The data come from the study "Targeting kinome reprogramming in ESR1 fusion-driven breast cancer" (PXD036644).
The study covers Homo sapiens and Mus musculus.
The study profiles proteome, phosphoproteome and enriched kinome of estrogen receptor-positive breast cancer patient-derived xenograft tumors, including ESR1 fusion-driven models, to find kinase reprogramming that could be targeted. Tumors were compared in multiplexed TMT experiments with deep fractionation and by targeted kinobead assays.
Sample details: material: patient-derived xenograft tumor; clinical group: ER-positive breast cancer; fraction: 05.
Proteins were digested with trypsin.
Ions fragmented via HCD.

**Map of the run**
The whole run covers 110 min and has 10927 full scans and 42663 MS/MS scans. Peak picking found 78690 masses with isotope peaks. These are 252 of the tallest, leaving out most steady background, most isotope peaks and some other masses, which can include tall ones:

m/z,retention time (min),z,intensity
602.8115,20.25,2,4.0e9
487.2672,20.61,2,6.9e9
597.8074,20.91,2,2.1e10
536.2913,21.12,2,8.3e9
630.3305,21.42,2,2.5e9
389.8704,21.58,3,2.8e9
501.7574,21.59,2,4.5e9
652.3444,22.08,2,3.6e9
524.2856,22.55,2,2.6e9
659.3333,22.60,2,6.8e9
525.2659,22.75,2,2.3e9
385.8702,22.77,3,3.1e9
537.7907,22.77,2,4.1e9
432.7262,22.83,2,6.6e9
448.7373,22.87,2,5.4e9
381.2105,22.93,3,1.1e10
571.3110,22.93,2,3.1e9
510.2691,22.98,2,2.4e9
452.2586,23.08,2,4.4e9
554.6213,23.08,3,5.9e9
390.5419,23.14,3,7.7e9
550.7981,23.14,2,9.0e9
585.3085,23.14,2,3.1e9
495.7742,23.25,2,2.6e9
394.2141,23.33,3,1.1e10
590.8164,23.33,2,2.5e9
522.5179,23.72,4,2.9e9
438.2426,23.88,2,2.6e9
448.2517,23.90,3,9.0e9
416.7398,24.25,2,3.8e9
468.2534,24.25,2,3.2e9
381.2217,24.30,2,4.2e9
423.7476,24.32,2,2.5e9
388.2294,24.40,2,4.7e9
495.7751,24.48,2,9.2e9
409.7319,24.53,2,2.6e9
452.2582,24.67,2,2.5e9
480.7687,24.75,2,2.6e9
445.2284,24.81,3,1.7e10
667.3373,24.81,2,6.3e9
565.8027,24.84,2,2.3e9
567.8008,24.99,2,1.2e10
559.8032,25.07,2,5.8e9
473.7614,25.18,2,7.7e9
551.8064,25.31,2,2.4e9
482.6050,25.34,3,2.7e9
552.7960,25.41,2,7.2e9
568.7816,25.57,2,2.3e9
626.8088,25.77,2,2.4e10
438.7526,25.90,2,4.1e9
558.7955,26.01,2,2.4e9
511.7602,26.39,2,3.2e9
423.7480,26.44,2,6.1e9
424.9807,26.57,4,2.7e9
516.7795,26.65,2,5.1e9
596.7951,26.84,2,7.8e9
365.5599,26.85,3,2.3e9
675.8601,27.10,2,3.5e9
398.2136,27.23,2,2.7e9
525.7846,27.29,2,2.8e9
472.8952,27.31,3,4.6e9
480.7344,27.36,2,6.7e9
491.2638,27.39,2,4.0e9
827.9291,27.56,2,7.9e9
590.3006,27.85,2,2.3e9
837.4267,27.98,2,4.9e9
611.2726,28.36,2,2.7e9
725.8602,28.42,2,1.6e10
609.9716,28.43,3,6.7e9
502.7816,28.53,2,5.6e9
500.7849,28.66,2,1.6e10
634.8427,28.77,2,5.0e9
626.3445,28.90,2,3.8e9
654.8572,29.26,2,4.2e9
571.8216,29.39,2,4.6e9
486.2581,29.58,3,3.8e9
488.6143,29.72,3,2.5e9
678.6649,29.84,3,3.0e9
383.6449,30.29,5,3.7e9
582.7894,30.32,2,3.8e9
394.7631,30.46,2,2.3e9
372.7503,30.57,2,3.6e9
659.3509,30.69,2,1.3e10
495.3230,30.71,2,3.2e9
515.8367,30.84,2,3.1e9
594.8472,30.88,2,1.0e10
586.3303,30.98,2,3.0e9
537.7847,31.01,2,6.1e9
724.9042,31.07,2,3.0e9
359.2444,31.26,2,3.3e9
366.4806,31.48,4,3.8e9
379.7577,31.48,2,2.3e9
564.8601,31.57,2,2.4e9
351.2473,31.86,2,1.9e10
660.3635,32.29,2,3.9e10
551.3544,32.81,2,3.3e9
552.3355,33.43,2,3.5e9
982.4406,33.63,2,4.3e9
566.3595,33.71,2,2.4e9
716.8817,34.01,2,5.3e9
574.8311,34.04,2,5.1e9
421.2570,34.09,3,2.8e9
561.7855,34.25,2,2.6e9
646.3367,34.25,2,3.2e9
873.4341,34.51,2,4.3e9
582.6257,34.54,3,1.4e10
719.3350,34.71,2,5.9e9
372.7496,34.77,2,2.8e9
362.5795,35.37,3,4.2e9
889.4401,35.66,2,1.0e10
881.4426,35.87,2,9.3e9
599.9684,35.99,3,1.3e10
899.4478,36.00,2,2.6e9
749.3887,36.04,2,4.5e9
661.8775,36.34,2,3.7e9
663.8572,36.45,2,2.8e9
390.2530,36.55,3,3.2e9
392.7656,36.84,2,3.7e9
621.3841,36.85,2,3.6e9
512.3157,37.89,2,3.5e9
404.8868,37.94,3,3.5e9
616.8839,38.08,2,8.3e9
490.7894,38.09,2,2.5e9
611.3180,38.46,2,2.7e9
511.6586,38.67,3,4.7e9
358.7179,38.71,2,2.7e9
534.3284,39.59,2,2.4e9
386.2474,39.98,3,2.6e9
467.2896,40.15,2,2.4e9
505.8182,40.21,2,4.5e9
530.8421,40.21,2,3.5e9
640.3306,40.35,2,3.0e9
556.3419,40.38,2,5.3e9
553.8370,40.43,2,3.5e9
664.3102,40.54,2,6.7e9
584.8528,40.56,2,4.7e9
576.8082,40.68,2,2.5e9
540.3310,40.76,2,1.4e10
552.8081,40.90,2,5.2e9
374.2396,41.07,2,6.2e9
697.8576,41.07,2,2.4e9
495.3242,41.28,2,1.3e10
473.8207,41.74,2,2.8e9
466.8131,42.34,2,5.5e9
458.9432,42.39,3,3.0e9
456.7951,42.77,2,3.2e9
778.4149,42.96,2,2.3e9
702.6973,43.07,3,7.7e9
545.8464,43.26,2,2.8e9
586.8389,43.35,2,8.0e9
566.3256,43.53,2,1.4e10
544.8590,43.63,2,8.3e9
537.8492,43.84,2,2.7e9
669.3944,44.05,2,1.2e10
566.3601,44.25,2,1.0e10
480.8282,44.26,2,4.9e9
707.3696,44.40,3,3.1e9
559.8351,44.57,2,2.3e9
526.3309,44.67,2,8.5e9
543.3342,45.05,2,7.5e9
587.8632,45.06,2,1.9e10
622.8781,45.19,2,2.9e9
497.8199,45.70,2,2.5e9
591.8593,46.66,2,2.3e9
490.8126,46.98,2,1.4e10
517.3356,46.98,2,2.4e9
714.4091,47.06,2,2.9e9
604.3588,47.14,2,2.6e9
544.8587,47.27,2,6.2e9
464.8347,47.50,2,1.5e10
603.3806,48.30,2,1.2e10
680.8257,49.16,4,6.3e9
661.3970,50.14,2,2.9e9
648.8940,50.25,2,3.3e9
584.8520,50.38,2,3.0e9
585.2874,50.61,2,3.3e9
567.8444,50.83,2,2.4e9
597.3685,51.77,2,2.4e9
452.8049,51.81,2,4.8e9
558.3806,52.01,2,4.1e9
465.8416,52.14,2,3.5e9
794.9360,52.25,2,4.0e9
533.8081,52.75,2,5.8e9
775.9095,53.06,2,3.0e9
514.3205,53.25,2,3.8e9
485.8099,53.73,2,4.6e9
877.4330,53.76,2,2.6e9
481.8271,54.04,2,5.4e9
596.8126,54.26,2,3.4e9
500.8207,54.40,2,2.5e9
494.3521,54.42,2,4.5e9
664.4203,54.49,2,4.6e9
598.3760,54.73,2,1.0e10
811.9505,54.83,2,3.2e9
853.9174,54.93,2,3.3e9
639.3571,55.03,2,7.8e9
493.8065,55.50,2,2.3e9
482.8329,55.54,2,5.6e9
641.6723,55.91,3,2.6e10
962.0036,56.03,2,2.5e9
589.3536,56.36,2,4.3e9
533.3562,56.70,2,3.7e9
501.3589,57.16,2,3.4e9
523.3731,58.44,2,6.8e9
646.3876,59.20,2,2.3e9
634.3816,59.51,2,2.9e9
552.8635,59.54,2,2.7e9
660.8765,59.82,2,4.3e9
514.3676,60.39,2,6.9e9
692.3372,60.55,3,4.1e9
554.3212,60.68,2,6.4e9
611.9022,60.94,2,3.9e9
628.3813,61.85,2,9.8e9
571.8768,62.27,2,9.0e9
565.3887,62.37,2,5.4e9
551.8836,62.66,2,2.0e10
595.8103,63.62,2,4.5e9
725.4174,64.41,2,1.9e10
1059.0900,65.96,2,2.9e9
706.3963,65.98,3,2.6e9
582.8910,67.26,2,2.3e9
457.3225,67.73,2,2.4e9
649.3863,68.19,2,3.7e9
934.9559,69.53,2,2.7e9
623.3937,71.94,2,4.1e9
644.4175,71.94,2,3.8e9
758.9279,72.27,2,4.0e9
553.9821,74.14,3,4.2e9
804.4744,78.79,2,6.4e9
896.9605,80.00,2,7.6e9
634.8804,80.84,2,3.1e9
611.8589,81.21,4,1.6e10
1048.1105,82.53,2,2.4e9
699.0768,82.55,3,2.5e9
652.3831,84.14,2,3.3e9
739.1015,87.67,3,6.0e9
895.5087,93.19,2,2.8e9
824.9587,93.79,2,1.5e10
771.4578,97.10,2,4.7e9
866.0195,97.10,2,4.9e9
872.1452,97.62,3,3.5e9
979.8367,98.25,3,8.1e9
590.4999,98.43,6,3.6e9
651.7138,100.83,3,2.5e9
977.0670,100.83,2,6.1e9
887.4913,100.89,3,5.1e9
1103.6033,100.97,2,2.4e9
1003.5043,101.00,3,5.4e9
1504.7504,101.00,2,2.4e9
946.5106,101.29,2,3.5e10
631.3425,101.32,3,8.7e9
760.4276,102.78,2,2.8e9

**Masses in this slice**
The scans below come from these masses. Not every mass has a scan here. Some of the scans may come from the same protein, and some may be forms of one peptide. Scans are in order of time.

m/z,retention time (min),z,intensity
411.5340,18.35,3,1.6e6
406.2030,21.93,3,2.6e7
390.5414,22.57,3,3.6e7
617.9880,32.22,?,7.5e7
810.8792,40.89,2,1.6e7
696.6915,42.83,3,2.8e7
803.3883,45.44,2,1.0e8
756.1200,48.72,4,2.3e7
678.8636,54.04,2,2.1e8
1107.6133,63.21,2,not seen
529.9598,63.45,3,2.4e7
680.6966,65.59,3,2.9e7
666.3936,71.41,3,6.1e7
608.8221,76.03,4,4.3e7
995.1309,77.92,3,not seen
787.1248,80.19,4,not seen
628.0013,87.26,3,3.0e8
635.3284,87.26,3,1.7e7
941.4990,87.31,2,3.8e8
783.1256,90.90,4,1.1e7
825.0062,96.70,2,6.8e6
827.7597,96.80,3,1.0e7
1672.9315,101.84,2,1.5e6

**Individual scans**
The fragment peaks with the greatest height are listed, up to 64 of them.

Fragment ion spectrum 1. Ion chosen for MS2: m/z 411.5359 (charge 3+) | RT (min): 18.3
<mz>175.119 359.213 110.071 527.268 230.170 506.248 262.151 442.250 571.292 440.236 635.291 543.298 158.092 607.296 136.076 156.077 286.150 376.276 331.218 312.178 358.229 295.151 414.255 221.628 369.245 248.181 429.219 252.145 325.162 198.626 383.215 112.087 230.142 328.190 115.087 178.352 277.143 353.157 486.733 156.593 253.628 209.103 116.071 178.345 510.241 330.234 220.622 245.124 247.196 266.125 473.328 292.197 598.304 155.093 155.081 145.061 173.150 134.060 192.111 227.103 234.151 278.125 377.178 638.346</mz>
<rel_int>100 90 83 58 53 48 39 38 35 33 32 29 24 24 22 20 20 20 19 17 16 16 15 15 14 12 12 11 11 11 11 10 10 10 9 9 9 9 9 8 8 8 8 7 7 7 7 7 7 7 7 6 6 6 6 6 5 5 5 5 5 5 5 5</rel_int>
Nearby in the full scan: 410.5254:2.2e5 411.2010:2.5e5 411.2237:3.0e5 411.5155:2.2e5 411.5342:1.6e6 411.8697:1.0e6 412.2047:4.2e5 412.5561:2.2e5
Plausible peptides:
- [+229.1629]-EM[+15.9949]EASGAHR: 0.90
From: Coiled-coil domain-containing protein 174 (CCDC174, Q6PII3)
Annotation: y1 (175.119); y2 (312.178); y2²⁺ (156.593); y3 (383.215); y3²⁺ (192.111); y4 (440.236); y4²⁺ (220.622); y5 (527.268); y6 (598.304); b1 (359.213); b2 (506.248); b3 (635.291); y1-NH3 (158.092); y2-NH3 (295.151); y5-NH3 (510.241); b2-CH4SO (442.250); b3-CH4SO (571.292); a1 (331.218); a3 (607.296); internal SG (145.061); internal AH (209.103); internal GAH (266.125); internal SGAH (353.157); imm. H (110.071); imm. R-NH3 (112.087); whole tag (230.170)

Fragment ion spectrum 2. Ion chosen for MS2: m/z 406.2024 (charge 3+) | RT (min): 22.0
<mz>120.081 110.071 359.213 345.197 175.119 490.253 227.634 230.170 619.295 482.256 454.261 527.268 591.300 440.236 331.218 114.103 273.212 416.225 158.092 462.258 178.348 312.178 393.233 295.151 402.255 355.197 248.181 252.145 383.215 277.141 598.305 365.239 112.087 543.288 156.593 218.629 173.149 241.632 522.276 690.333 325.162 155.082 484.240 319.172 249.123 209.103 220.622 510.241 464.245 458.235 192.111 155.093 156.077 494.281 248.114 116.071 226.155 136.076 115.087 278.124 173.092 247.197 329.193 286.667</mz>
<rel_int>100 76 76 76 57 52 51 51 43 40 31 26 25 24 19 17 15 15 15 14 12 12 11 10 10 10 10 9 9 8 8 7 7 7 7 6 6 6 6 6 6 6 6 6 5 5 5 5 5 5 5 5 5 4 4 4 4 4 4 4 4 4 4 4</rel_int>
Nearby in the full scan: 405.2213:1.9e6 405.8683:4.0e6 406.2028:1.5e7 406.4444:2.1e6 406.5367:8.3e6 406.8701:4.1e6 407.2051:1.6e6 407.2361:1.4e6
Relative to scan 1, the neutral mass is about 16.00 Da lighter. The peaks in common include that scan's y2, y2²⁺, y3, y3²⁺, y4, y4²⁺, y5 and y6. Moved by the same mass: scan 1's b2 to 490.253, b3 to 619.295.
Plausible peptides:
- [+229.1629]-EMEASGAHR: 0.99
From: Coiled-coil domain-containing protein 174 (CCDC174, Q6PII3)
Annotation: y1 (175.119); y2 (312.178); y2²⁺ (156.593); y3 (383.215); y3²⁺ (192.111); y4 (440.236); y4²⁺ (220.622); y5 (527.268); y6 (598.305); b1 (359.213); b2 (490.253); b3 (619.295); b4 (690.333); y1-NH3 (158.092); y2-NH3 (295.151); y5-NH3 (510.241); a1 (331.218); a2 (462.258); a3 (591.300); internal AH (209.103); imm. H (110.071); imm. R-NH3 (112.087); whole tag (230.170)

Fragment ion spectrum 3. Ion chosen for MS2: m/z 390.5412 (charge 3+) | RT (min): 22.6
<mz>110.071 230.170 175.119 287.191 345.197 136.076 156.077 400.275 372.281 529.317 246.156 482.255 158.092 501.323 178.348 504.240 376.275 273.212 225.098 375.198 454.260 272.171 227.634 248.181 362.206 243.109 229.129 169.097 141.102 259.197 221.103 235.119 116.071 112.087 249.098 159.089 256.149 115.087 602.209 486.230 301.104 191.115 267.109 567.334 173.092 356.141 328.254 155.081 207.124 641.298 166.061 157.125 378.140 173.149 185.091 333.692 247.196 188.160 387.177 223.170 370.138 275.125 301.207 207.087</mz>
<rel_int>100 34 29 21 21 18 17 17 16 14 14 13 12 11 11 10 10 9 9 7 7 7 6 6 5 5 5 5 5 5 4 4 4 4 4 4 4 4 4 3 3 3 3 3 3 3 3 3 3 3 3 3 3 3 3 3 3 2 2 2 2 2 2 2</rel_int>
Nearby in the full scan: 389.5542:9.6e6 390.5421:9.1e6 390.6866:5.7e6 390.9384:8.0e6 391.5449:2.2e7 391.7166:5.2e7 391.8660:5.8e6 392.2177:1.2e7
Plausible peptides:
- [+229.1629]-GLEHEEAR: 0.99
From: Zinc finger protein with KRAB and SCAN domains 8 (ZKSCAN8, Q15776)
Annotation: y1 (175.119); y2 (246.156); y3 (375.198); y4 (504.240); y5 (641.298); b1 (287.191); b2 (400.275); b3 (529.317); b4²⁺ (333.692); y1-NH3 (158.092); y2-NH3 (229.129); y4-H2O (486.230); a1 (259.197); a2 (372.281); a3 (501.323); internal EH-H2O (249.098); internal EH (267.109); imm. H (110.071); imm. R-NH3 (112.087); whole tag (230.170)

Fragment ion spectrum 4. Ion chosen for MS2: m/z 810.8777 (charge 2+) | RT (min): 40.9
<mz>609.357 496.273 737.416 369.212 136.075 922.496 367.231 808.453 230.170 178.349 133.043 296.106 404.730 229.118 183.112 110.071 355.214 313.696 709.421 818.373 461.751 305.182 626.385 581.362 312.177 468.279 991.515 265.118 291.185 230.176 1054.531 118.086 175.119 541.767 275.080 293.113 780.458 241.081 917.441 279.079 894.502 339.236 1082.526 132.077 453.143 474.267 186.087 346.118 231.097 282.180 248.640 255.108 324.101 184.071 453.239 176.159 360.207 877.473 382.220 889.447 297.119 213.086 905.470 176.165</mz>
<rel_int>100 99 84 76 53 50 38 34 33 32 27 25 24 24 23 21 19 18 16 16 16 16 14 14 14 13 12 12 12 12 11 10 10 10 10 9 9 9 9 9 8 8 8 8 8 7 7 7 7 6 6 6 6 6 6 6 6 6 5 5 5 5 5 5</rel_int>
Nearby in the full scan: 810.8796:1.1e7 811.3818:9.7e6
Plausible peptides:
- [+229.1629]-HELQANC[+57.0215]YEEV: 0.99
From: Cofilin-1 (CFL1, P23528)
Annotation: y1 (118.086); b1 (367.231); b2 (496.273); b3 (609.357); b4 (737.416); b5 (808.453); b5²⁺ (404.730); b6 (922.496); b6²⁺ (461.751); b7 (1082.526); b7²⁺ (541.767); y2-H2O (229.118); b6-NH3 (905.470); b6-NH3²⁺ (453.239); a1 (339.236); a2 (468.279); a3 (581.362); a4 (709.421); a5 (780.458); a6 (894.502); a7 (1054.531); internal AN (186.087); internal YE-CO (265.118); internal NC[+57.0215] (275.080); internal YE (293.113); internal C[+57.0215]Y-CO (296.106); internal C[+57.0215]Y (324.101); internal ANC[+57.0215] (346.118); internal C[+57.0215]YE (453.143); imm. H (110.071); imm. C(cam) (133.043); imm. Y (136.075); whole tag (230.170)

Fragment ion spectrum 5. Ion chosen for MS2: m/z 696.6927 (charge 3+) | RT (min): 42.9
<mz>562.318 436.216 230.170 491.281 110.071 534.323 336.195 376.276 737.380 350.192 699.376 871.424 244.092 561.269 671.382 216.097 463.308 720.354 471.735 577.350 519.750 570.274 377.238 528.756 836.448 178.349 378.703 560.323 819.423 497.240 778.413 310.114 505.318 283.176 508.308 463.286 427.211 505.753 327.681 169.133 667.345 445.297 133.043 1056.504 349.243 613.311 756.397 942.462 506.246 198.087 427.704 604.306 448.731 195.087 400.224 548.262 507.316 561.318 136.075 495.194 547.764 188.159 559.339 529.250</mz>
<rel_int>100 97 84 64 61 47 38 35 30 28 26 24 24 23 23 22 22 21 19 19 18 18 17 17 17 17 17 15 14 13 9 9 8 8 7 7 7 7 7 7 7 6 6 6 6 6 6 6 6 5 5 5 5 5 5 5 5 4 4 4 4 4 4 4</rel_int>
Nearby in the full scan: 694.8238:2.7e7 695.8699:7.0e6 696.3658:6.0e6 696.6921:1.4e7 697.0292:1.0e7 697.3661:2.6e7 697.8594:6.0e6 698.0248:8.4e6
Plausible peptides: not identified

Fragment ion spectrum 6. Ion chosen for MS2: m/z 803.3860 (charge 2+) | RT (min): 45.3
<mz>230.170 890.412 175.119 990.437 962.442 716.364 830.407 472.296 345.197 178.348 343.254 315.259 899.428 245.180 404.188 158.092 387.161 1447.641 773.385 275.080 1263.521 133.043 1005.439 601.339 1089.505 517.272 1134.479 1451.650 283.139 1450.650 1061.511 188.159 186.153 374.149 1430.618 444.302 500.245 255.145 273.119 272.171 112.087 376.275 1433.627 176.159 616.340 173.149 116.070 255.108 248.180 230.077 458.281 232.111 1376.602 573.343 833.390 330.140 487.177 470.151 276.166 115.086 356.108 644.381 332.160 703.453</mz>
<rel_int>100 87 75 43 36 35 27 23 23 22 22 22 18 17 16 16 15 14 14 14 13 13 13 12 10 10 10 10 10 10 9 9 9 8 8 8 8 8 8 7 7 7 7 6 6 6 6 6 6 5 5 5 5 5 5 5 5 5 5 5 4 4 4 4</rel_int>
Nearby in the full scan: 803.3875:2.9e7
Plausible peptides:
- [+229.1629]-LEEDGGC[+57.0215]VIGGDR: 0.99
From: Deubiquitinating protein VCPIP1 (VCPIP1, Q96JH7)
Annotation: y1 (175.119); y4 (404.188); y5 (517.272); y6 (616.340); y8 (833.390); y9 (890.412); y10 (1005.439); y11 (1134.479); y12 (1263.521); b1 (343.254); b2 (472.296); b3 (601.339); b4 (716.364); b5 (773.385); b6 (830.407); b7 (990.437); b8 (1089.505); y1-NH3 (158.092); y2-NH3 (273.119); y3-NH3 (330.140); y4-NH3 (387.161); y5-NH3 (500.245); a1 (315.259); a2 (444.302); a3 (573.343); a7 (962.442); a8 (1061.511); internal DGG (230.077); internal GGC[+57.0215] (275.080); internal GGC[+57.0215]V (374.149); imm. R-NH3 (112.087); imm. C(cam) (133.043); whole tag (230.170)

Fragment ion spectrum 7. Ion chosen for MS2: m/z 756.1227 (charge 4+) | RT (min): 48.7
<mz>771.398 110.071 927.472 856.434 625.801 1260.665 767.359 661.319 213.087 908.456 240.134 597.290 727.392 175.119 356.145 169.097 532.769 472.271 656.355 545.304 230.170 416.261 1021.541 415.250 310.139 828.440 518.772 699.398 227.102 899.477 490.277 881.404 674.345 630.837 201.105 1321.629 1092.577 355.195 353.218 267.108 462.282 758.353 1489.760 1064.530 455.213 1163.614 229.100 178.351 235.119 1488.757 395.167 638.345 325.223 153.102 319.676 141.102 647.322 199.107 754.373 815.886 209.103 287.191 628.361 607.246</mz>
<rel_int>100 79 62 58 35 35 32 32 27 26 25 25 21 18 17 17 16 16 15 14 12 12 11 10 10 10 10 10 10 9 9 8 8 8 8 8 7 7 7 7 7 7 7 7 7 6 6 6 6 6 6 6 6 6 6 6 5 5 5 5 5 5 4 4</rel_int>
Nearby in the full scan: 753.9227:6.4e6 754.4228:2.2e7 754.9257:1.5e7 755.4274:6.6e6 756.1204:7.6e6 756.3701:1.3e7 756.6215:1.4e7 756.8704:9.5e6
Plausible peptides:
- [+229.1629]-GQGPSAEAHEGAPDPMPAALHPEEVAAR: 0.99
From: Ribonucleoprotein PTB-binding 2 (RAVER2, Q9HCJ3)
Annotation: y1 (175.119); y4 (416.261); y5 (545.304); y6 (674.345); y7 (771.398); y8 (908.456); y9 (1021.541); y10 (1092.577); y11 (1163.614); y12 (1260.665); y12²⁺ (630.837); y14 (1488.757); b1 (287.191); b2 (415.250); b3 (472.271); b5 (656.355); b6 (727.392); b7 (856.434); b8 (927.472); b9 (1064.530); b9²⁺ (532.769); b10²⁺ (597.290); b11²⁺ (625.801); b12 (1321.629); b12²⁺ (661.319); b14²⁺ (767.359); b15²⁺ (815.886); b16²⁺ (881.404); y7-NH3 (754.373); b5-H2O (638.345); b14-H2O²⁺ (758.353); a5 (628.361); a6 (699.398); a7 (828.440); a8 (899.477); internal AP-CO (141.102); internal AP (169.097); internal PE-CO (199.107); internal PM-CO (201.105); internal AH (209.103); internal PD (213.087); internal PE (227.102); internal PM (229.100); internal HP (235.119); internal PAA (240.134); internal HE (267.108); internal PDP (310.139); internal PAAL (353.218); internal PEE (356.145); internal AHEG (395.167); internal PEEV (455.213); internal PAALH (490.277); imm. H (110.071); whole tag (230.170); y14 M+1 (1489.760)

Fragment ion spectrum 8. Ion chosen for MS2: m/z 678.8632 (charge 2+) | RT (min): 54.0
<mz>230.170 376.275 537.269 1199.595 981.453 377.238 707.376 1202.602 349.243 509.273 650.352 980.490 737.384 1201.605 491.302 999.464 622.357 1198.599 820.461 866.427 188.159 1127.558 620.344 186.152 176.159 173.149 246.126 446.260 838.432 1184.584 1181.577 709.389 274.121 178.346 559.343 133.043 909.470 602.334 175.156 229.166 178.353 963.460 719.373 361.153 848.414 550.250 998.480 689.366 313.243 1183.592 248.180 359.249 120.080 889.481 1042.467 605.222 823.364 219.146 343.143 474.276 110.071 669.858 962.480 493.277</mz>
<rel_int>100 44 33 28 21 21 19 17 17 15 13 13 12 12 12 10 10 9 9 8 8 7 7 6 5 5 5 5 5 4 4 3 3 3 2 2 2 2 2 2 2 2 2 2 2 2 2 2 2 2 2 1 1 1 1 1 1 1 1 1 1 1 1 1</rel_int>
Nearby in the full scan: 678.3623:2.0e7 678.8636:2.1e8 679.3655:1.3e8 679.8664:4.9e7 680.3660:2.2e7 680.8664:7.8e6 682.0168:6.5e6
Plausible peptides:
- [+229.1629]-FC[+57.0215]LSEDK[+229.1629]: 0.99
From: Cofilin-1 (CFL1, P23528)
Annotation: y1 (376.275); y2 (491.302); y3 (620.344); y4 (707.376); y5 (820.461); y6 (980.490); b1 (377.238); b2 (537.269); b3 (650.352); b4 (737.384); b5 (866.427); b6 (981.453); y1-NH3 (359.249); y2-NH3 (474.276); y3-H2O (602.334); y4-H2O (689.366); y6-H2O (962.480); b4-H2O (719.373); b5-H2O (848.414); a1 (349.243); a2 (509.273); a3 (622.357); a4 (709.389); a5 (838.432); parent-H2O²⁺ (669.858); internal C[+57.0215]L-CO (246.126); internal C[+57.0215]L (274.121); internal C[+57.0215]LS-H2O (343.143); internal C[+57.0215]LS (361.153); imm. F (120.080); imm. C(cam) (133.043); whole tag (230.170)

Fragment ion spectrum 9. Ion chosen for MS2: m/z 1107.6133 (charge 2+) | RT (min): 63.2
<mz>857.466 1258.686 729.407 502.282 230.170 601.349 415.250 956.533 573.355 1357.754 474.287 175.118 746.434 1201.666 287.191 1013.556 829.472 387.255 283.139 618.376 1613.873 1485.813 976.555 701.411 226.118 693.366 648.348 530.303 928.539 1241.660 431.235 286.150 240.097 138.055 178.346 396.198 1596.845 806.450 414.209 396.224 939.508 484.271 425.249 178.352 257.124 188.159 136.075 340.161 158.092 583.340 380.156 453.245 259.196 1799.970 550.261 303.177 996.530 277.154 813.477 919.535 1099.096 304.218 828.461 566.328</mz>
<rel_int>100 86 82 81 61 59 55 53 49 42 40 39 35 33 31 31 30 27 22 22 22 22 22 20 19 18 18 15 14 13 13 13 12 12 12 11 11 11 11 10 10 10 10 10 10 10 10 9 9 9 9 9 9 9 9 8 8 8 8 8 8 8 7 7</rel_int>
Plausible peptides:
- [+229.1629]-GQSVQQVGPQGLLYVQQR: 0.99
From: Protein N-terminal asparagine amidohydrolase (NTAN1, Q96AB6)
Annotation: y1 (175.118); y2 (303.177); y3 (431.235); y4 (530.303); y5 (693.366); y6 (806.450); y7 (919.535); y8 (976.555); y10 (1201.666); y11 (1258.686); y12 (1357.754); y13 (1485.813); y14 (1613.873); y16 (1799.970); b1 (287.191); b2 (415.250); b3 (502.282); b4 (601.349); b5 (729.407); b6 (857.466); b7 (956.533); b8 (1013.556); y1-NH3 (158.092); y2-NH3 (286.150); y3-NH3 (414.209); y11-NH3 (1241.660); y14-NH3 (1596.845); b3-H2O (484.271); b4-H2O (583.340); b7-NH3 (939.508); b8-NH3 (996.530); a1 (259.196); a2 (387.255); a3 (474.287); a4 (573.355); a5 (701.411); a6 (829.472); a7 (928.539); parent-NH3²⁺ (1099.096); internal PQ (226.118); internal QQ (257.124); internal LY (277.154); internal GPQ (283.139); internal GPQG (340.161); internal PQGL (396.224); imm. Y (136.075); whole tag (230.170)

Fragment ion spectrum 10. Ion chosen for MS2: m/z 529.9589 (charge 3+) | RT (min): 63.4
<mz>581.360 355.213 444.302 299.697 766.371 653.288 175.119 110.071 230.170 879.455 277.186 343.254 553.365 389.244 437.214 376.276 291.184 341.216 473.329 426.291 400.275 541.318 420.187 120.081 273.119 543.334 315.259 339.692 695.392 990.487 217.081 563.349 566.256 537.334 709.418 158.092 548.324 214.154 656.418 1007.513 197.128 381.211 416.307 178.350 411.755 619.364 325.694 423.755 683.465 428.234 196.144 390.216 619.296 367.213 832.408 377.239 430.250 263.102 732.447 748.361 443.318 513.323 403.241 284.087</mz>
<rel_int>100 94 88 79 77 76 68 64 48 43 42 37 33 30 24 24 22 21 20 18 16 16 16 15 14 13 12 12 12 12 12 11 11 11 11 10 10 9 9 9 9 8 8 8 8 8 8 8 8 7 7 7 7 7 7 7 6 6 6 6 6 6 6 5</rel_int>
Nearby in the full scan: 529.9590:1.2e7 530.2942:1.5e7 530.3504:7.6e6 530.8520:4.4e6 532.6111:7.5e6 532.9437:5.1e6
Plausible peptides:
- [+229.1629]-LTHQLLSEFDR: 0.99
From: Protein N-terminal asparagine amidohydrolase (NTAN1, Q96AB6)
Annotation: y1 (175.119); y3 (437.214); y4 (566.256); y5 (653.288); y6 (766.371); y7 (879.455); y8 (1007.513); b1 (343.254); b2 (444.302); b3 (581.360); b3²⁺ (291.184); b4 (709.418); b4²⁺ (355.213); b5²⁺ (411.755); y1-NH3 (158.092); y2-NH3 (273.119); y3-NH3 (420.187); y6-H2O (748.361); y8-NH3 (990.487); b2-H2O (426.291); b3-H2O (563.349); b5-NH3²⁺ (403.241); a1 (315.259); a2 (416.307); a3 (553.365); internal SE (217.081); internal FD (263.102); imm. H (110.071); imm. F (120.081); whole tag (230.170)

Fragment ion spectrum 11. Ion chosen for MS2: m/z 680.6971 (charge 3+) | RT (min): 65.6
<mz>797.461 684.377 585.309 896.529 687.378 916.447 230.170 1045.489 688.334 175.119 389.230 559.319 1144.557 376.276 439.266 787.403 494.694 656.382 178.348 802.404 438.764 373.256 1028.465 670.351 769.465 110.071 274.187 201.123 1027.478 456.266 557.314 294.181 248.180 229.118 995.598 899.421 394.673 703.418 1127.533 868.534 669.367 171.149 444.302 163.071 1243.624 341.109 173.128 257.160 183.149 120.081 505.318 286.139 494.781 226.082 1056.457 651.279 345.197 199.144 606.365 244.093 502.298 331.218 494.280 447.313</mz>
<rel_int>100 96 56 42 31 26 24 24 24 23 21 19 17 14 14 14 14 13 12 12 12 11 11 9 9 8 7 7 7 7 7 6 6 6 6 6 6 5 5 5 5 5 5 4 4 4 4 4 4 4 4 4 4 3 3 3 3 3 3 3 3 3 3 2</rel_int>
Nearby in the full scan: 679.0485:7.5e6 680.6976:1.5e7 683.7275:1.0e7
Plausible peptides:
- [+229.1629]-PEEVLVVENDQGEVVR: 0.99
From: Exportin-1 (XPO1, O14980)
Annotation: y1 (175.119); y2 (274.187); y3 (373.256); y4 (502.298); y5 (559.319); y6 (687.378); y7 (802.404); y8 (916.447); y9 (1045.489); y10 (1144.557); y11 (1243.624); b2 (456.266); b3 (585.309); b4 (684.377); b5 (797.461); b6 (896.529); b7 (995.598); y2-NH3 (257.160); y6-H2O (669.367); y6-NH3 (670.351); y8-NH3 (899.421); y9-H2O (1027.478); y9-NH3 (1028.465); y10-NH3 (1127.533); a3 (557.314); a4 (656.382); a5 (769.465); a6 (868.534); internal VV-CO (171.149); internal VV (199.144); internal EV-CO (201.123); internal EN-H2O (226.082); internal EV (229.118); internal EN (244.093); internal GEV (286.139); whole tag (230.170)

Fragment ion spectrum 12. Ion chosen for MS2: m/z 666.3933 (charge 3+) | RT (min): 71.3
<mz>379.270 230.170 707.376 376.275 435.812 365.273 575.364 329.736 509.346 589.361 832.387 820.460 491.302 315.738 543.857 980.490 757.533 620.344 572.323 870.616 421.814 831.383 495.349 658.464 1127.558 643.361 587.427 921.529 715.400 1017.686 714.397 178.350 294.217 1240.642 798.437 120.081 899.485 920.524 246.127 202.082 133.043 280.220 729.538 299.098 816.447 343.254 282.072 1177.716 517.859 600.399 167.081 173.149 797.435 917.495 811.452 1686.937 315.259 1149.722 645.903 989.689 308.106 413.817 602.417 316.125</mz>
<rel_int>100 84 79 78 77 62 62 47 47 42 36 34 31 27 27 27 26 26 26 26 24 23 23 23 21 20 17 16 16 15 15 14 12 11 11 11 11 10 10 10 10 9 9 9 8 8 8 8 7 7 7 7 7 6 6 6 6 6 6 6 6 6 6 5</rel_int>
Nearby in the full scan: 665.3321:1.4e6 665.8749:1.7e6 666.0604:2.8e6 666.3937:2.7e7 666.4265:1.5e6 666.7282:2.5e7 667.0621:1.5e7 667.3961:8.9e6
Compared with scan 8, the neutral mass is about 640.45 Da heavier. Recurring here: scan 8's y1, y2, y3, y4, y5 and y6. Moved by the same mass: scan 8's b1 to 1017.686 (b5 here), b2 to 1177.716 (b6 here).
Plausible peptides:
- [+229.1629]-K[+229.1629]AVLFC[+57.0215]LSEDK[+229.1629]: 0.99
From: Cofilin-1 (CFL1, P23528)
Annotation: y1 (376.275); y2 (491.302); y3 (620.344); y4 (707.376); y5 (820.460); y6 (980.490); y7 (1127.558); y8 (1240.642); b1 (587.427); b1²⁺ (294.217); b2 (658.464); b2²⁺ (329.736); b3 (757.533); b3²⁺ (379.270); b4 (870.616); b4²⁺ (435.812); b5 (1017.686); b5²⁺ (509.346); b6 (1177.716); b6²⁺ (589.361); b7²⁺ (645.903); b10²⁺ (811.452); a3 (729.538); a5 (989.689); a6 (1149.722); internal FC[+57.0215] (308.106); imm. F (120.081); imm. C(cam) (133.043); whole tag (230.170)

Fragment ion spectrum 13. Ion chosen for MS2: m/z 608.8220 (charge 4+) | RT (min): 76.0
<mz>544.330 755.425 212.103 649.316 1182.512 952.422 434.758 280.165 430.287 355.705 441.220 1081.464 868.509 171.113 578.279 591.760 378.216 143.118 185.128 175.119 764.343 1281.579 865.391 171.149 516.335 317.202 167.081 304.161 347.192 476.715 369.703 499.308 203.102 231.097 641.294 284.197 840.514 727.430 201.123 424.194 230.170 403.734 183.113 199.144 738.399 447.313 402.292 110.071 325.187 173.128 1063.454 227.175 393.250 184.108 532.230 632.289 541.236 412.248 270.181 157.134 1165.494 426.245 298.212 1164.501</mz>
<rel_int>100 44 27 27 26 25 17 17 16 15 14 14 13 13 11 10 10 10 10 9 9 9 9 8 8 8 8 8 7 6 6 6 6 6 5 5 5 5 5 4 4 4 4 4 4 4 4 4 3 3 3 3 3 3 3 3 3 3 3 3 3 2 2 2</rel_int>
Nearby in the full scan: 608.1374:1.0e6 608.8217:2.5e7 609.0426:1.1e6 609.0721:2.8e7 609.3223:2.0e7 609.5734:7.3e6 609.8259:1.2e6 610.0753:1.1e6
Plausible peptides:
- [+229.1629]-SLNPNLLAVVTESTDAHHER: 0.99
From: ER membrane protein complex subunit 1 (EMC1, Q8N766)
Annotation: y1 (175.119); y2 (304.161); y3 (441.220); y4 (578.279); y5 (649.316); y6 (764.343); y7 (865.391); y8 (952.422); y8²⁺ (476.715); y9 (1081.464); y9²⁺ (541.236); y10 (1182.512); y10²⁺ (591.760); y11 (1281.579); y11²⁺ (641.294); b1 (317.202); b2 (430.287); b3 (544.330); b5 (755.425); b6 (868.509); y3-NH3 (424.194); y5-NH3 (632.289); y9-H2O (1063.454); y9-H2O²⁺ (532.230); y10-H2O (1164.501); y10-NH3 (1165.494); b5-NH3 (738.399); a2 (402.292); a3 (516.335); a5 (727.430); a6 (840.514); internal AV-CO (143.118); internal LA-CO (157.134); internal AV (171.113); internal VV-CO (171.149); internal VT-CO (173.128); internal VT-H2O (183.113); internal NP-CO (184.108); internal LA (185.128); internal VV (199.144); internal VT (201.123); internal TE-CO (203.102); internal NP (212.103); internal LL (227.175); internal TE (231.097); internal AVV (270.181); internal LAV (284.197); internal LLA (298.212); internal LNP (325.187); imm. H (110.071); whole tag (230.170)

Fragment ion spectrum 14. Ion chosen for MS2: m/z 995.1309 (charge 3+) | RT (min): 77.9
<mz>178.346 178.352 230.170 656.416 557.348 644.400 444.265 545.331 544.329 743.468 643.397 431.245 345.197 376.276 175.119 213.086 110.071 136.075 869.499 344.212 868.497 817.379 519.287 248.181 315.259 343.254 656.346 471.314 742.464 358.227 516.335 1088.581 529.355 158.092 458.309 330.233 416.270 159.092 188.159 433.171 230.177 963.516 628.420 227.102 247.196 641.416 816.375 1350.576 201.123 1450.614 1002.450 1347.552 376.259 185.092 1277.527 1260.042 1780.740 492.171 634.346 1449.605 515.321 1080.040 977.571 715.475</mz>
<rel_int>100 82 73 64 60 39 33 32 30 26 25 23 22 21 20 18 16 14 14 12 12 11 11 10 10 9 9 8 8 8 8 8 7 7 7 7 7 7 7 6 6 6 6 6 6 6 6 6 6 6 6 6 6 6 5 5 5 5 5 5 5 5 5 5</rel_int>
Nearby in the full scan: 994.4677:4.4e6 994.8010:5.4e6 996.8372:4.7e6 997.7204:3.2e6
Plausible peptides:
- [+229.1629]-DVLVPDYGMSNLTAC[+57.0215]N[+0.9840]WC[+57.0215]HGTSVR isolated at M+1: 0.65
- [+229.1629]-DVLVPDYGMSN[+0.9840]LTAC[+57.0215]NWC[+57.0215]HGTSVR isolated at M+1: 0.15
- [+229.1629]-DVLVPDYGMSNLTAC[+57.0215]NWC[+57.0215]HGTSVR isolated at M+2: 0.10
Either deamidation, or the instrument picked a heavier isotope.
From: Deubiquitinating protein VCPIP1 (VCPIP1, Q96JH7)
Annotation (best match): y1 (175.119); y5 (519.287); y6 (656.346); y7 (816.375); y8 (1002.450); y12 (1449.605); b1 (345.197); b2 (444.265); b3 (557.348); b4 (656.416); b6 (868.497); b8 (1088.581); y1-NH3 (158.092); a2 (416.270); a3 (529.355); a4 (628.420); internal PDYG (433.171); imm. H (110.071); imm. Y (136.075); imm. W (159.092); whole tag (230.170); y7 M+1 (817.379); b6 M+1 (869.499); y12 M+1 (1450.614)

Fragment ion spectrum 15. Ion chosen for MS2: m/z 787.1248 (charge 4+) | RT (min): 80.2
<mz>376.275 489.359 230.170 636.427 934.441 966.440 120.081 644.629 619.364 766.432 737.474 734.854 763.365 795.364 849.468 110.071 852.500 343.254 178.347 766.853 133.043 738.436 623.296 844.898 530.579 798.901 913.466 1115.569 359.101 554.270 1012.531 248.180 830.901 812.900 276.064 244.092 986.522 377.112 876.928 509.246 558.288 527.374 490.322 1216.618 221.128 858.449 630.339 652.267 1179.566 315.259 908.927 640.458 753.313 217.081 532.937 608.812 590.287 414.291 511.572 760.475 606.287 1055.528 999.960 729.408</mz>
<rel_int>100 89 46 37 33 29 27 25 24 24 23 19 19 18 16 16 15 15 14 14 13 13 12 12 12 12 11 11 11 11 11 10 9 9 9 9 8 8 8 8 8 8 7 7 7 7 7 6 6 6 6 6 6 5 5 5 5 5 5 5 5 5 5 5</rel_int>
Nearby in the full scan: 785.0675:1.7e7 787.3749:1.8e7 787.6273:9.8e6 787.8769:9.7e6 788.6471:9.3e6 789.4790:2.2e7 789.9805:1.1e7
Plausible peptides:
- [+229.1629]-LFEFM[+15.9949]HETHDGVQDMAC[+57.0215]DTFIK[+229.1629]: 0.99
From: Exportin-1 (XPO1, O14980)
Annotation: y1 (376.275); y2 (489.359); y3 (636.427); y4 (737.474); y5 (852.500); y6 (1012.531); b1 (343.254); b2 (490.322); b3 (619.364); b4 (766.432); b5 (913.466); b7 (1179.566); b7²⁺ (590.287); b10²⁺ (766.853); b10³⁺ (511.572); b11²⁺ (795.364); b11³⁺ (530.579); b12²⁺ (844.898); b13²⁺ (908.927); b13³⁺ (606.287); b14²⁺ (966.440); b14³⁺ (644.629); b5-CH4SO (849.468); b6-CH4SO (986.522); b7-CH4SO (1115.569); b8-CH4SO (1216.618); a1 (315.259); a4 (738.436); internal DT (217.081); internal QD (244.092); internal C[+57.0215]D (276.064); internal C[+57.0215]DT-H2O (359.101); internal C[+57.0215]DT (377.112); imm. H (110.071); imm. F (120.081); imm. C(cam) (133.043); whole tag (230.170)

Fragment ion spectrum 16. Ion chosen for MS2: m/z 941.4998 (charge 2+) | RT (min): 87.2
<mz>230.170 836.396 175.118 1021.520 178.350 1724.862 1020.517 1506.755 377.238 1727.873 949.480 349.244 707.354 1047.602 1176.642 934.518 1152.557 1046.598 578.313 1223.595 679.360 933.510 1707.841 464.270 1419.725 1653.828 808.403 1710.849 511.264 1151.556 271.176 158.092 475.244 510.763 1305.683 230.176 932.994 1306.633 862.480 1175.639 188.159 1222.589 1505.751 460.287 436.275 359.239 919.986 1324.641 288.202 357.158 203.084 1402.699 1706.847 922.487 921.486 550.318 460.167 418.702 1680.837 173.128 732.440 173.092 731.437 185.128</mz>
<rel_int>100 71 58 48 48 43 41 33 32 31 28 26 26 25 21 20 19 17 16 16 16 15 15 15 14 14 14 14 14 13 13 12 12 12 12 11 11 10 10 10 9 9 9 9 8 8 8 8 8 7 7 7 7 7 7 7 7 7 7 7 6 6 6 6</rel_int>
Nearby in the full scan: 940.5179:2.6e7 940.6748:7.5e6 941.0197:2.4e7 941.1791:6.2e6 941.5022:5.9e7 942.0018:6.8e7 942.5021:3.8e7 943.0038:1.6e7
Plausible peptides:
- [+229.1629]-FSNEEIAMATVTALR: 0.99
From: Fructose-bisphosphate aldolase A (Aldoa, P05064, Mus musculus)
Annotation: y1 (175.118); y2 (288.202); y3 (359.239); y4 (460.287); y7 (731.437); y8 (862.480); y9 (933.510); y10 (1046.598); y11 (1175.639); y14 (1505.751); b1 (377.238); b2 (464.270); b3 (578.313); b4 (707.354); b5 (836.396); b6 (949.480); b7 (1020.517); b8 (1151.556); b9 (1222.589); y1-NH3 (158.092); y2-NH3 (271.176); a1 (349.244); a2 (436.275); a3 (550.318); a4 (679.360); a5 (808.403); a6 (921.486); parent-NH3²⁺ (932.994); internal AT (173.092); internal IA (185.128); internal AM (203.084); internal SNEE (460.167); whole tag (230.170); a6 M+1 (922.487); b7 M+1 (1021.520); b8 M+1 (1152.557)

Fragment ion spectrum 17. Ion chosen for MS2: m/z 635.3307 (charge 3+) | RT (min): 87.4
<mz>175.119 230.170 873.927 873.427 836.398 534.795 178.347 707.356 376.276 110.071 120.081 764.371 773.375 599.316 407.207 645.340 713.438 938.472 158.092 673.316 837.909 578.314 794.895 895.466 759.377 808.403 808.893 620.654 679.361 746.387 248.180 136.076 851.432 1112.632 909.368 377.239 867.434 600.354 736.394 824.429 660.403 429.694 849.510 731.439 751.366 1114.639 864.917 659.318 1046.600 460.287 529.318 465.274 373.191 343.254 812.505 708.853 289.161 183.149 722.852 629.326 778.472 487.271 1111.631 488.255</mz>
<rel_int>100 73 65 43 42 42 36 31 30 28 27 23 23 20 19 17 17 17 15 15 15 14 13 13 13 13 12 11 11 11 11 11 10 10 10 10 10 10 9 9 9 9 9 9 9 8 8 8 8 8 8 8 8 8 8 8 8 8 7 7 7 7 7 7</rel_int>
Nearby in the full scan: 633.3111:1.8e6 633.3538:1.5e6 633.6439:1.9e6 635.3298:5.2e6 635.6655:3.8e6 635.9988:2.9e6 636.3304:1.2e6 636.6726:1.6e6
Against scan 16, the neutral mass is about 21.99 Da heavier. Shared peaks include scan 16's b1, b3, b4, y1, y4, y7 and y10.
Plausible peptides:
- [+229.1629]-FSNEEIAMATVTALR, carrying a sodium ion in place of a proton (+21.982 Da) at an undetermined site: 0.90
From: Fructose-bisphosphate aldolase A (Aldoa, P05064, Mus musculus)
Annotation: y1 (175.119); y4 (460.287); y6 (660.403); y7 (731.439); y10 (1046.600); y11²⁺ (599.316); y14²⁺ (764.371); b1 (377.239); b3 (578.314); b4 (707.356); y1-NH3 (158.092); a4 (679.361); parent-H2O³⁺ (629.326); imm. F (120.081); whole tag (230.170)

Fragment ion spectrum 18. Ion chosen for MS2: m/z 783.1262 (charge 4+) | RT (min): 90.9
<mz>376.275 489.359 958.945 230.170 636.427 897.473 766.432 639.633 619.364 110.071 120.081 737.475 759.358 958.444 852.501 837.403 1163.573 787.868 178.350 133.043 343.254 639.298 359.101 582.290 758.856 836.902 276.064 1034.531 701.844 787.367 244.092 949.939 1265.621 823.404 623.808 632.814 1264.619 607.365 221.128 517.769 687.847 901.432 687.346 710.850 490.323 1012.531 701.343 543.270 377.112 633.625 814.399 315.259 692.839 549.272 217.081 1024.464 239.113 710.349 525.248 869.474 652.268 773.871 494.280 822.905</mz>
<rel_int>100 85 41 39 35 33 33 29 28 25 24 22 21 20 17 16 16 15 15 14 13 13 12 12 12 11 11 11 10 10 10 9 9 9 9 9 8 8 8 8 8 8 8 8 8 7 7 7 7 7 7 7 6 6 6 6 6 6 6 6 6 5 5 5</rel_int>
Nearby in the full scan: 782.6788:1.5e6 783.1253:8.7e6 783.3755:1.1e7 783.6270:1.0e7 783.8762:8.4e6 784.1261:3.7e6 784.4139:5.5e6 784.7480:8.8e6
Against scan 15, the neutral mass is about 15.99 Da lighter. Recurring here: that scan's b3, b4, y1, y2, y3, y4, y5 and y6. Moved by the same mass, divided by the ion's charge: scan 15's b5 to 897.473, b7 to 1163.573, b7²⁺ to 582.290, b10²⁺ to 758.856, b11²⁺ to 787.367.
Plausible peptides:
- [+229.1629]-LFEFMHETHDGVQDMAC[+57.0215]DTFIK[+229.1629]: 0.99
From: Exportin-1 (XPO1, O14980)
Annotation: y1 (376.275); y2 (489.359); y3 (636.427); y4 (737.475); y5 (852.501); y6 (1012.531); b1 (343.254); b2 (490.323); b3 (619.364); b4 (766.432); b5 (897.473); b6 (1034.531); b6²⁺ (517.769); b7 (1163.573); b7²⁺ (582.290); b8 (1264.619); b8²⁺ (632.814); b9²⁺ (701.343); b10²⁺ (758.856); b11²⁺ (787.367); b11³⁺ (525.248); b12²⁺ (836.902); b14²⁺ (958.444); b14³⁺ (639.298); b8-H2O²⁺ (623.808); b14-NH3²⁺ (949.939); a1 (315.259); a5 (869.474); internal DT (217.081); internal TH (239.113); internal QD (244.092); internal C[+57.0215]D (276.064); internal C[+57.0215]DT-H2O (359.101); internal C[+57.0215]DT (377.112); imm. H (110.071); imm. F (120.081); imm. C(cam) (133.043); whole tag (230.170); b9²⁺ M+1 (701.844); b10²⁺ M+1 (759.358); b11²⁺ M+1 (787.868); b12²⁺ M+1 (837.403); b14²⁺ M+1 (958.945); b8 M+1 (1265.621)

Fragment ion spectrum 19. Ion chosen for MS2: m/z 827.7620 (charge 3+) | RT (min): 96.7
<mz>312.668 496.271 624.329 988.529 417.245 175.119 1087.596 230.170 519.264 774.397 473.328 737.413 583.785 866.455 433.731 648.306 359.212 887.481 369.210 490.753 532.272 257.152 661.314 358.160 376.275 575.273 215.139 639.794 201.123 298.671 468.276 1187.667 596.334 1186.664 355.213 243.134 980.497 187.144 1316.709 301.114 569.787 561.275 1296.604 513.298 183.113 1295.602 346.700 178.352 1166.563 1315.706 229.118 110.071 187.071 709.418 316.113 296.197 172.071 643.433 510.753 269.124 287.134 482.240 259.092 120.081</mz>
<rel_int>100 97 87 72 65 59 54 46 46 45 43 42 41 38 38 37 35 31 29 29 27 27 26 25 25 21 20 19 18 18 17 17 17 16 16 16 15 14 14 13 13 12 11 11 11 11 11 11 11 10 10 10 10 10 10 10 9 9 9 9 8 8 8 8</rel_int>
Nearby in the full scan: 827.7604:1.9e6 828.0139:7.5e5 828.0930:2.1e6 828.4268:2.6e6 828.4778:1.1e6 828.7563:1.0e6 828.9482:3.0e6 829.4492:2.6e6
Plausible peptides:
- [+229.1629]-EHQLENGEEVVTLLEDLER: 0.99
From: Zinc finger protein with KRAB and SCAN domains 8 (ZKSCAN8, Q15776)
Annotation: y1 (175.119); y3 (417.245); y4 (532.272); y5 (661.314); y6 (774.397); y7 (887.481); y8 (988.529); y9 (1087.596); y10 (1186.664); y11 (1315.706); b1 (359.212); b2 (496.271); b3 (624.329); b3²⁺ (312.668); b4 (737.413); b4²⁺ (369.210); b5 (866.455); b5²⁺ (433.731); b6 (980.497); b6²⁺ (490.753); b7²⁺ (519.264); b8 (1166.563); b8²⁺ (583.785); b9 (1295.602); b9²⁺ (648.306); y2-NH3 (287.134); b6-NH3²⁺ (482.240); b7-NH3²⁺ (510.753); b8-NH3²⁺ (575.273); b9-NH3²⁺ (639.794); a2 (468.276); a3 (596.334); a4 (709.418); internal NG (172.071); internal VT-H2O (183.113); internal GE (187.071); internal TL-CO (187.144); internal VT (201.123); internal TL (215.139); internal EV (229.118); internal LE (243.134); internal EE (259.092); internal ENG (301.114); internal GEE (316.113); internal EEV (358.160); imm. H (110.071); whole tag (230.170); y10 M+1 (1187.667); b9 M+1 (1296.604); y11 M+1 (1316.709)

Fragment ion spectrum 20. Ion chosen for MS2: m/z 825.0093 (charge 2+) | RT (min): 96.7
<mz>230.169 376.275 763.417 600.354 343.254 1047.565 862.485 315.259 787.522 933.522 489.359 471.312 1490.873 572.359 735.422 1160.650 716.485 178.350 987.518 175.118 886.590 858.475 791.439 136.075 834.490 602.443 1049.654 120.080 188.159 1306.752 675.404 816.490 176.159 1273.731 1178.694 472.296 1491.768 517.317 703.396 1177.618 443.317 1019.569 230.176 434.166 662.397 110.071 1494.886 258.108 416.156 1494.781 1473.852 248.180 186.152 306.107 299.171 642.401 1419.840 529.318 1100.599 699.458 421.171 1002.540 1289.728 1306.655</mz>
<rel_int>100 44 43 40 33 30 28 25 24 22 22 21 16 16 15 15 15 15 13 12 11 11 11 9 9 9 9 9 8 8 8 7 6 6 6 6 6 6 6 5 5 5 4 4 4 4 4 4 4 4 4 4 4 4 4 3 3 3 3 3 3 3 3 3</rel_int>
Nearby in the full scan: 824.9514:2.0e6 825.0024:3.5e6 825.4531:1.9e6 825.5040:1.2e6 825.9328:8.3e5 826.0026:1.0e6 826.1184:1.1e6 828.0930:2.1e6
Plausible peptides:
- [+229.1629]-LQEYVANLLK[+229.1629]: 0.90
From: Exportin-1 (XPO1, O14980)
Annotation: y1 (376.275); y2 (489.359); y3 (602.443); y4 (716.485); y5 (787.522); y6 (886.590); y7 (1049.654); y8 (1178.694); y9 (1306.752); b1 (343.254); b2 (471.312); b3 (600.354); b4 (763.417); b5 (862.485); b6 (933.522); b7 (1047.565); b8 (1160.650); b9 (1273.731); y4-NH3 (699.458); y9-NH3 (1289.728); a1 (315.259); a2 (443.317); a3 (572.359); a4 (735.422); a5 (834.490); a7 (1019.569); parent-NH3²⁺ (816.490); internal QE (258.108); internal ANL (299.171); internal QEY (421.171); imm. Y (136.075); whole tag (230.169)

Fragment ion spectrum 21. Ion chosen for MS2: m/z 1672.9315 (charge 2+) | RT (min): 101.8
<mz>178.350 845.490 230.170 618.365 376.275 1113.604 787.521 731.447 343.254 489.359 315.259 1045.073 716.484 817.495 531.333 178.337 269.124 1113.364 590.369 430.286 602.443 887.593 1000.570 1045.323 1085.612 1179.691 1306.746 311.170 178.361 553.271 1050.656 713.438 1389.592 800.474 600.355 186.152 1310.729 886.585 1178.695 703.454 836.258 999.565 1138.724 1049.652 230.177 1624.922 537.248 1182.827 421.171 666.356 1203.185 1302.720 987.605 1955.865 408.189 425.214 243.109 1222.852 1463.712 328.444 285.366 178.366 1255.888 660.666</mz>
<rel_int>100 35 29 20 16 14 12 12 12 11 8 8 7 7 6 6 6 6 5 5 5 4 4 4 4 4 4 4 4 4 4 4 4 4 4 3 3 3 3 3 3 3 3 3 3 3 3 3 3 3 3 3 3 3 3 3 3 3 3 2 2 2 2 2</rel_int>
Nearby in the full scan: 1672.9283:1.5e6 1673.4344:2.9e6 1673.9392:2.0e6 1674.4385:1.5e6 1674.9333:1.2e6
Against scan 20, the neutral mass is about 1695.84 Da heavier. Recurring here: that scan's y2, y3, y4, y5, y6, y7, y8 and y9.
Plausible peptides:
- [+229.1629]-ISTSLNPGNPVNNQIFLQEYVANLLK[+229.1629]: 0.99
From: Exportin-1 (XPO1, O14980)
Annotation: y1 (376.275); y2 (489.359); y3 (602.443); y4 (716.484); y5 (787.521); y6 (886.585); y7 (1049.652); y8 (1178.695); y9 (1306.746); b1 (343.254); b2 (430.286); b3 (531.333); b4 (618.365); b5 (731.447); b6 (845.490); b8 (999.565); b9 (1113.604); b4-H2O (600.355); b5-H2O (713.438); a1 (315.259); a4 (590.369); a5 (703.454); a6 (817.495); a9 (1085.612); internal NQ (243.109); internal NPG (269.124); internal NPV (311.170); internal QEY (421.171); internal NPVN (425.214); internal PVNNQ (553.271); internal PVNNQI (666.356); whole tag (230.170); y7 M+1 (1050.656); y8 M+1 (1179.691)

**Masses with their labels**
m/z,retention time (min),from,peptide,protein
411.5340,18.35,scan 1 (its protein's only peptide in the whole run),[+229.1629]-EM[+15.9949]EASGAHR,CCDC174 (rests on one peptide)
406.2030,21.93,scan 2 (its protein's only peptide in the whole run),[+229.1629]-EMEASGAHR,CCDC174 (rests on one peptide)
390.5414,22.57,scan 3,[+229.1629]-GLEHEEAR,ZKSCAN8
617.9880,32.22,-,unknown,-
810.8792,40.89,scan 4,[+229.1629]-HELQANC[+57.0215]YEEV,CFL1
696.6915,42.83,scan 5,unknown,-
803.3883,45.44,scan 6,[+229.1629]-LEEDGGC[+57.0215]VIGGDR,VCPIP1
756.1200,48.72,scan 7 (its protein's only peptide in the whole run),[+229.1629]-GQGPSAEAHEGAPDPMPAALHPEEVAAR,RAVER2 (rests on one peptide)
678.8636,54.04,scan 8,[+229.1629]-FC[+57.0215]LSEDK[+229.1629],CFL1
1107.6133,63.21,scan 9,[+229.1629]-GQSVQQVGPQGLLYVQQR,NTAN1
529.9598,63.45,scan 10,[+229.1629]-LTHQLLSEFDR,NTAN1
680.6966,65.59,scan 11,[+229.1629]-PEEVLVVENDQGEVVR,XPO1
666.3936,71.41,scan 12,[+229.1629]-K[+229.1629]AVLFC[+57.0215]LSEDK[+229.1629],CFL1
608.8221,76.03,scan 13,[+229.1629]-SLNPNLLAVVTESTDAHHER,EMC1
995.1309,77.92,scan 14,[+229.1629]-DVLVPDYGMSNLTAC[+57.0215]N[+0.9840]WC[+57.0215]HGTSVR isolated at M+1 (uncertain),VCPIP1
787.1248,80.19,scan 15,[+229.1629]-LFEFM[+15.9949]HETHDGVQDMAC[+57.0215]DTFIK[+229.1629],XPO1
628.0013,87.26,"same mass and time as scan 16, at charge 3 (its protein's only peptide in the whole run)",[+229.1629]-FSNEEIAMATVTALR,Aldoa (rests on one peptide)
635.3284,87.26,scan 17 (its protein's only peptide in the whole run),[+229.1629]-FSNEEIAMATVTALR with a sodium ion in place of a proton (+21.982 Da) (unlocalised),Aldoa (rests on one peptide)
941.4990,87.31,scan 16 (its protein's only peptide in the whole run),[+229.1629]-FSNEEIAMATVTALR,Aldoa (rests on one peptide)
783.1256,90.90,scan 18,[+229.1629]-LFEFMHETHDGVQDMAC[+57.0215]DTFIK[+229.1629],XPO1
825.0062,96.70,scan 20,[+229.1629]-LQEYVANLLK[+229.1629],XPO1
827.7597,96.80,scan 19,[+229.1629]-EHQLENGEEVVTLLEDLER,ZKSCAN8
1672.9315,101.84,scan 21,[+229.1629]-ISTSLNPGNPVNNQIFLQEYVANLLK[+229.1629],XPO1

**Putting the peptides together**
- Scans 3 and 19: 2 peptides of Zinc finger protein with KRAB and SCAN domains 8 (ZKSCAN8, Q15776). These scans cover residues 113-131 and 296-303 of its 578 residues.
- Scans 4, 8 and 12: 3 peptides of Cofilin-1 (CFL1, P23528). These scans cover residues 34-44 and 133-143 of its 166 residues.
- Scans 6 and 14: 2 peptides of Deubiquitinating protein VCPIP1 (VCPIP1, Q96JH7). These scans cover residues 391-403 and 524-547 of its 1222 residues.
- Scans 9 and 10: 2 peptides of Protein N-terminal asparagine amidohydrolase (NTAN1, Q96AB6). These scans cover residues 35-52 and 139-149 of its 310 residues.
- Scans 11, 15, 18, 20 and 21: 4 peptides of Exportin-1 (XPO1, O14980). These scans cover residues 427-442, 569-590 and 958-983 of its 1071 residues.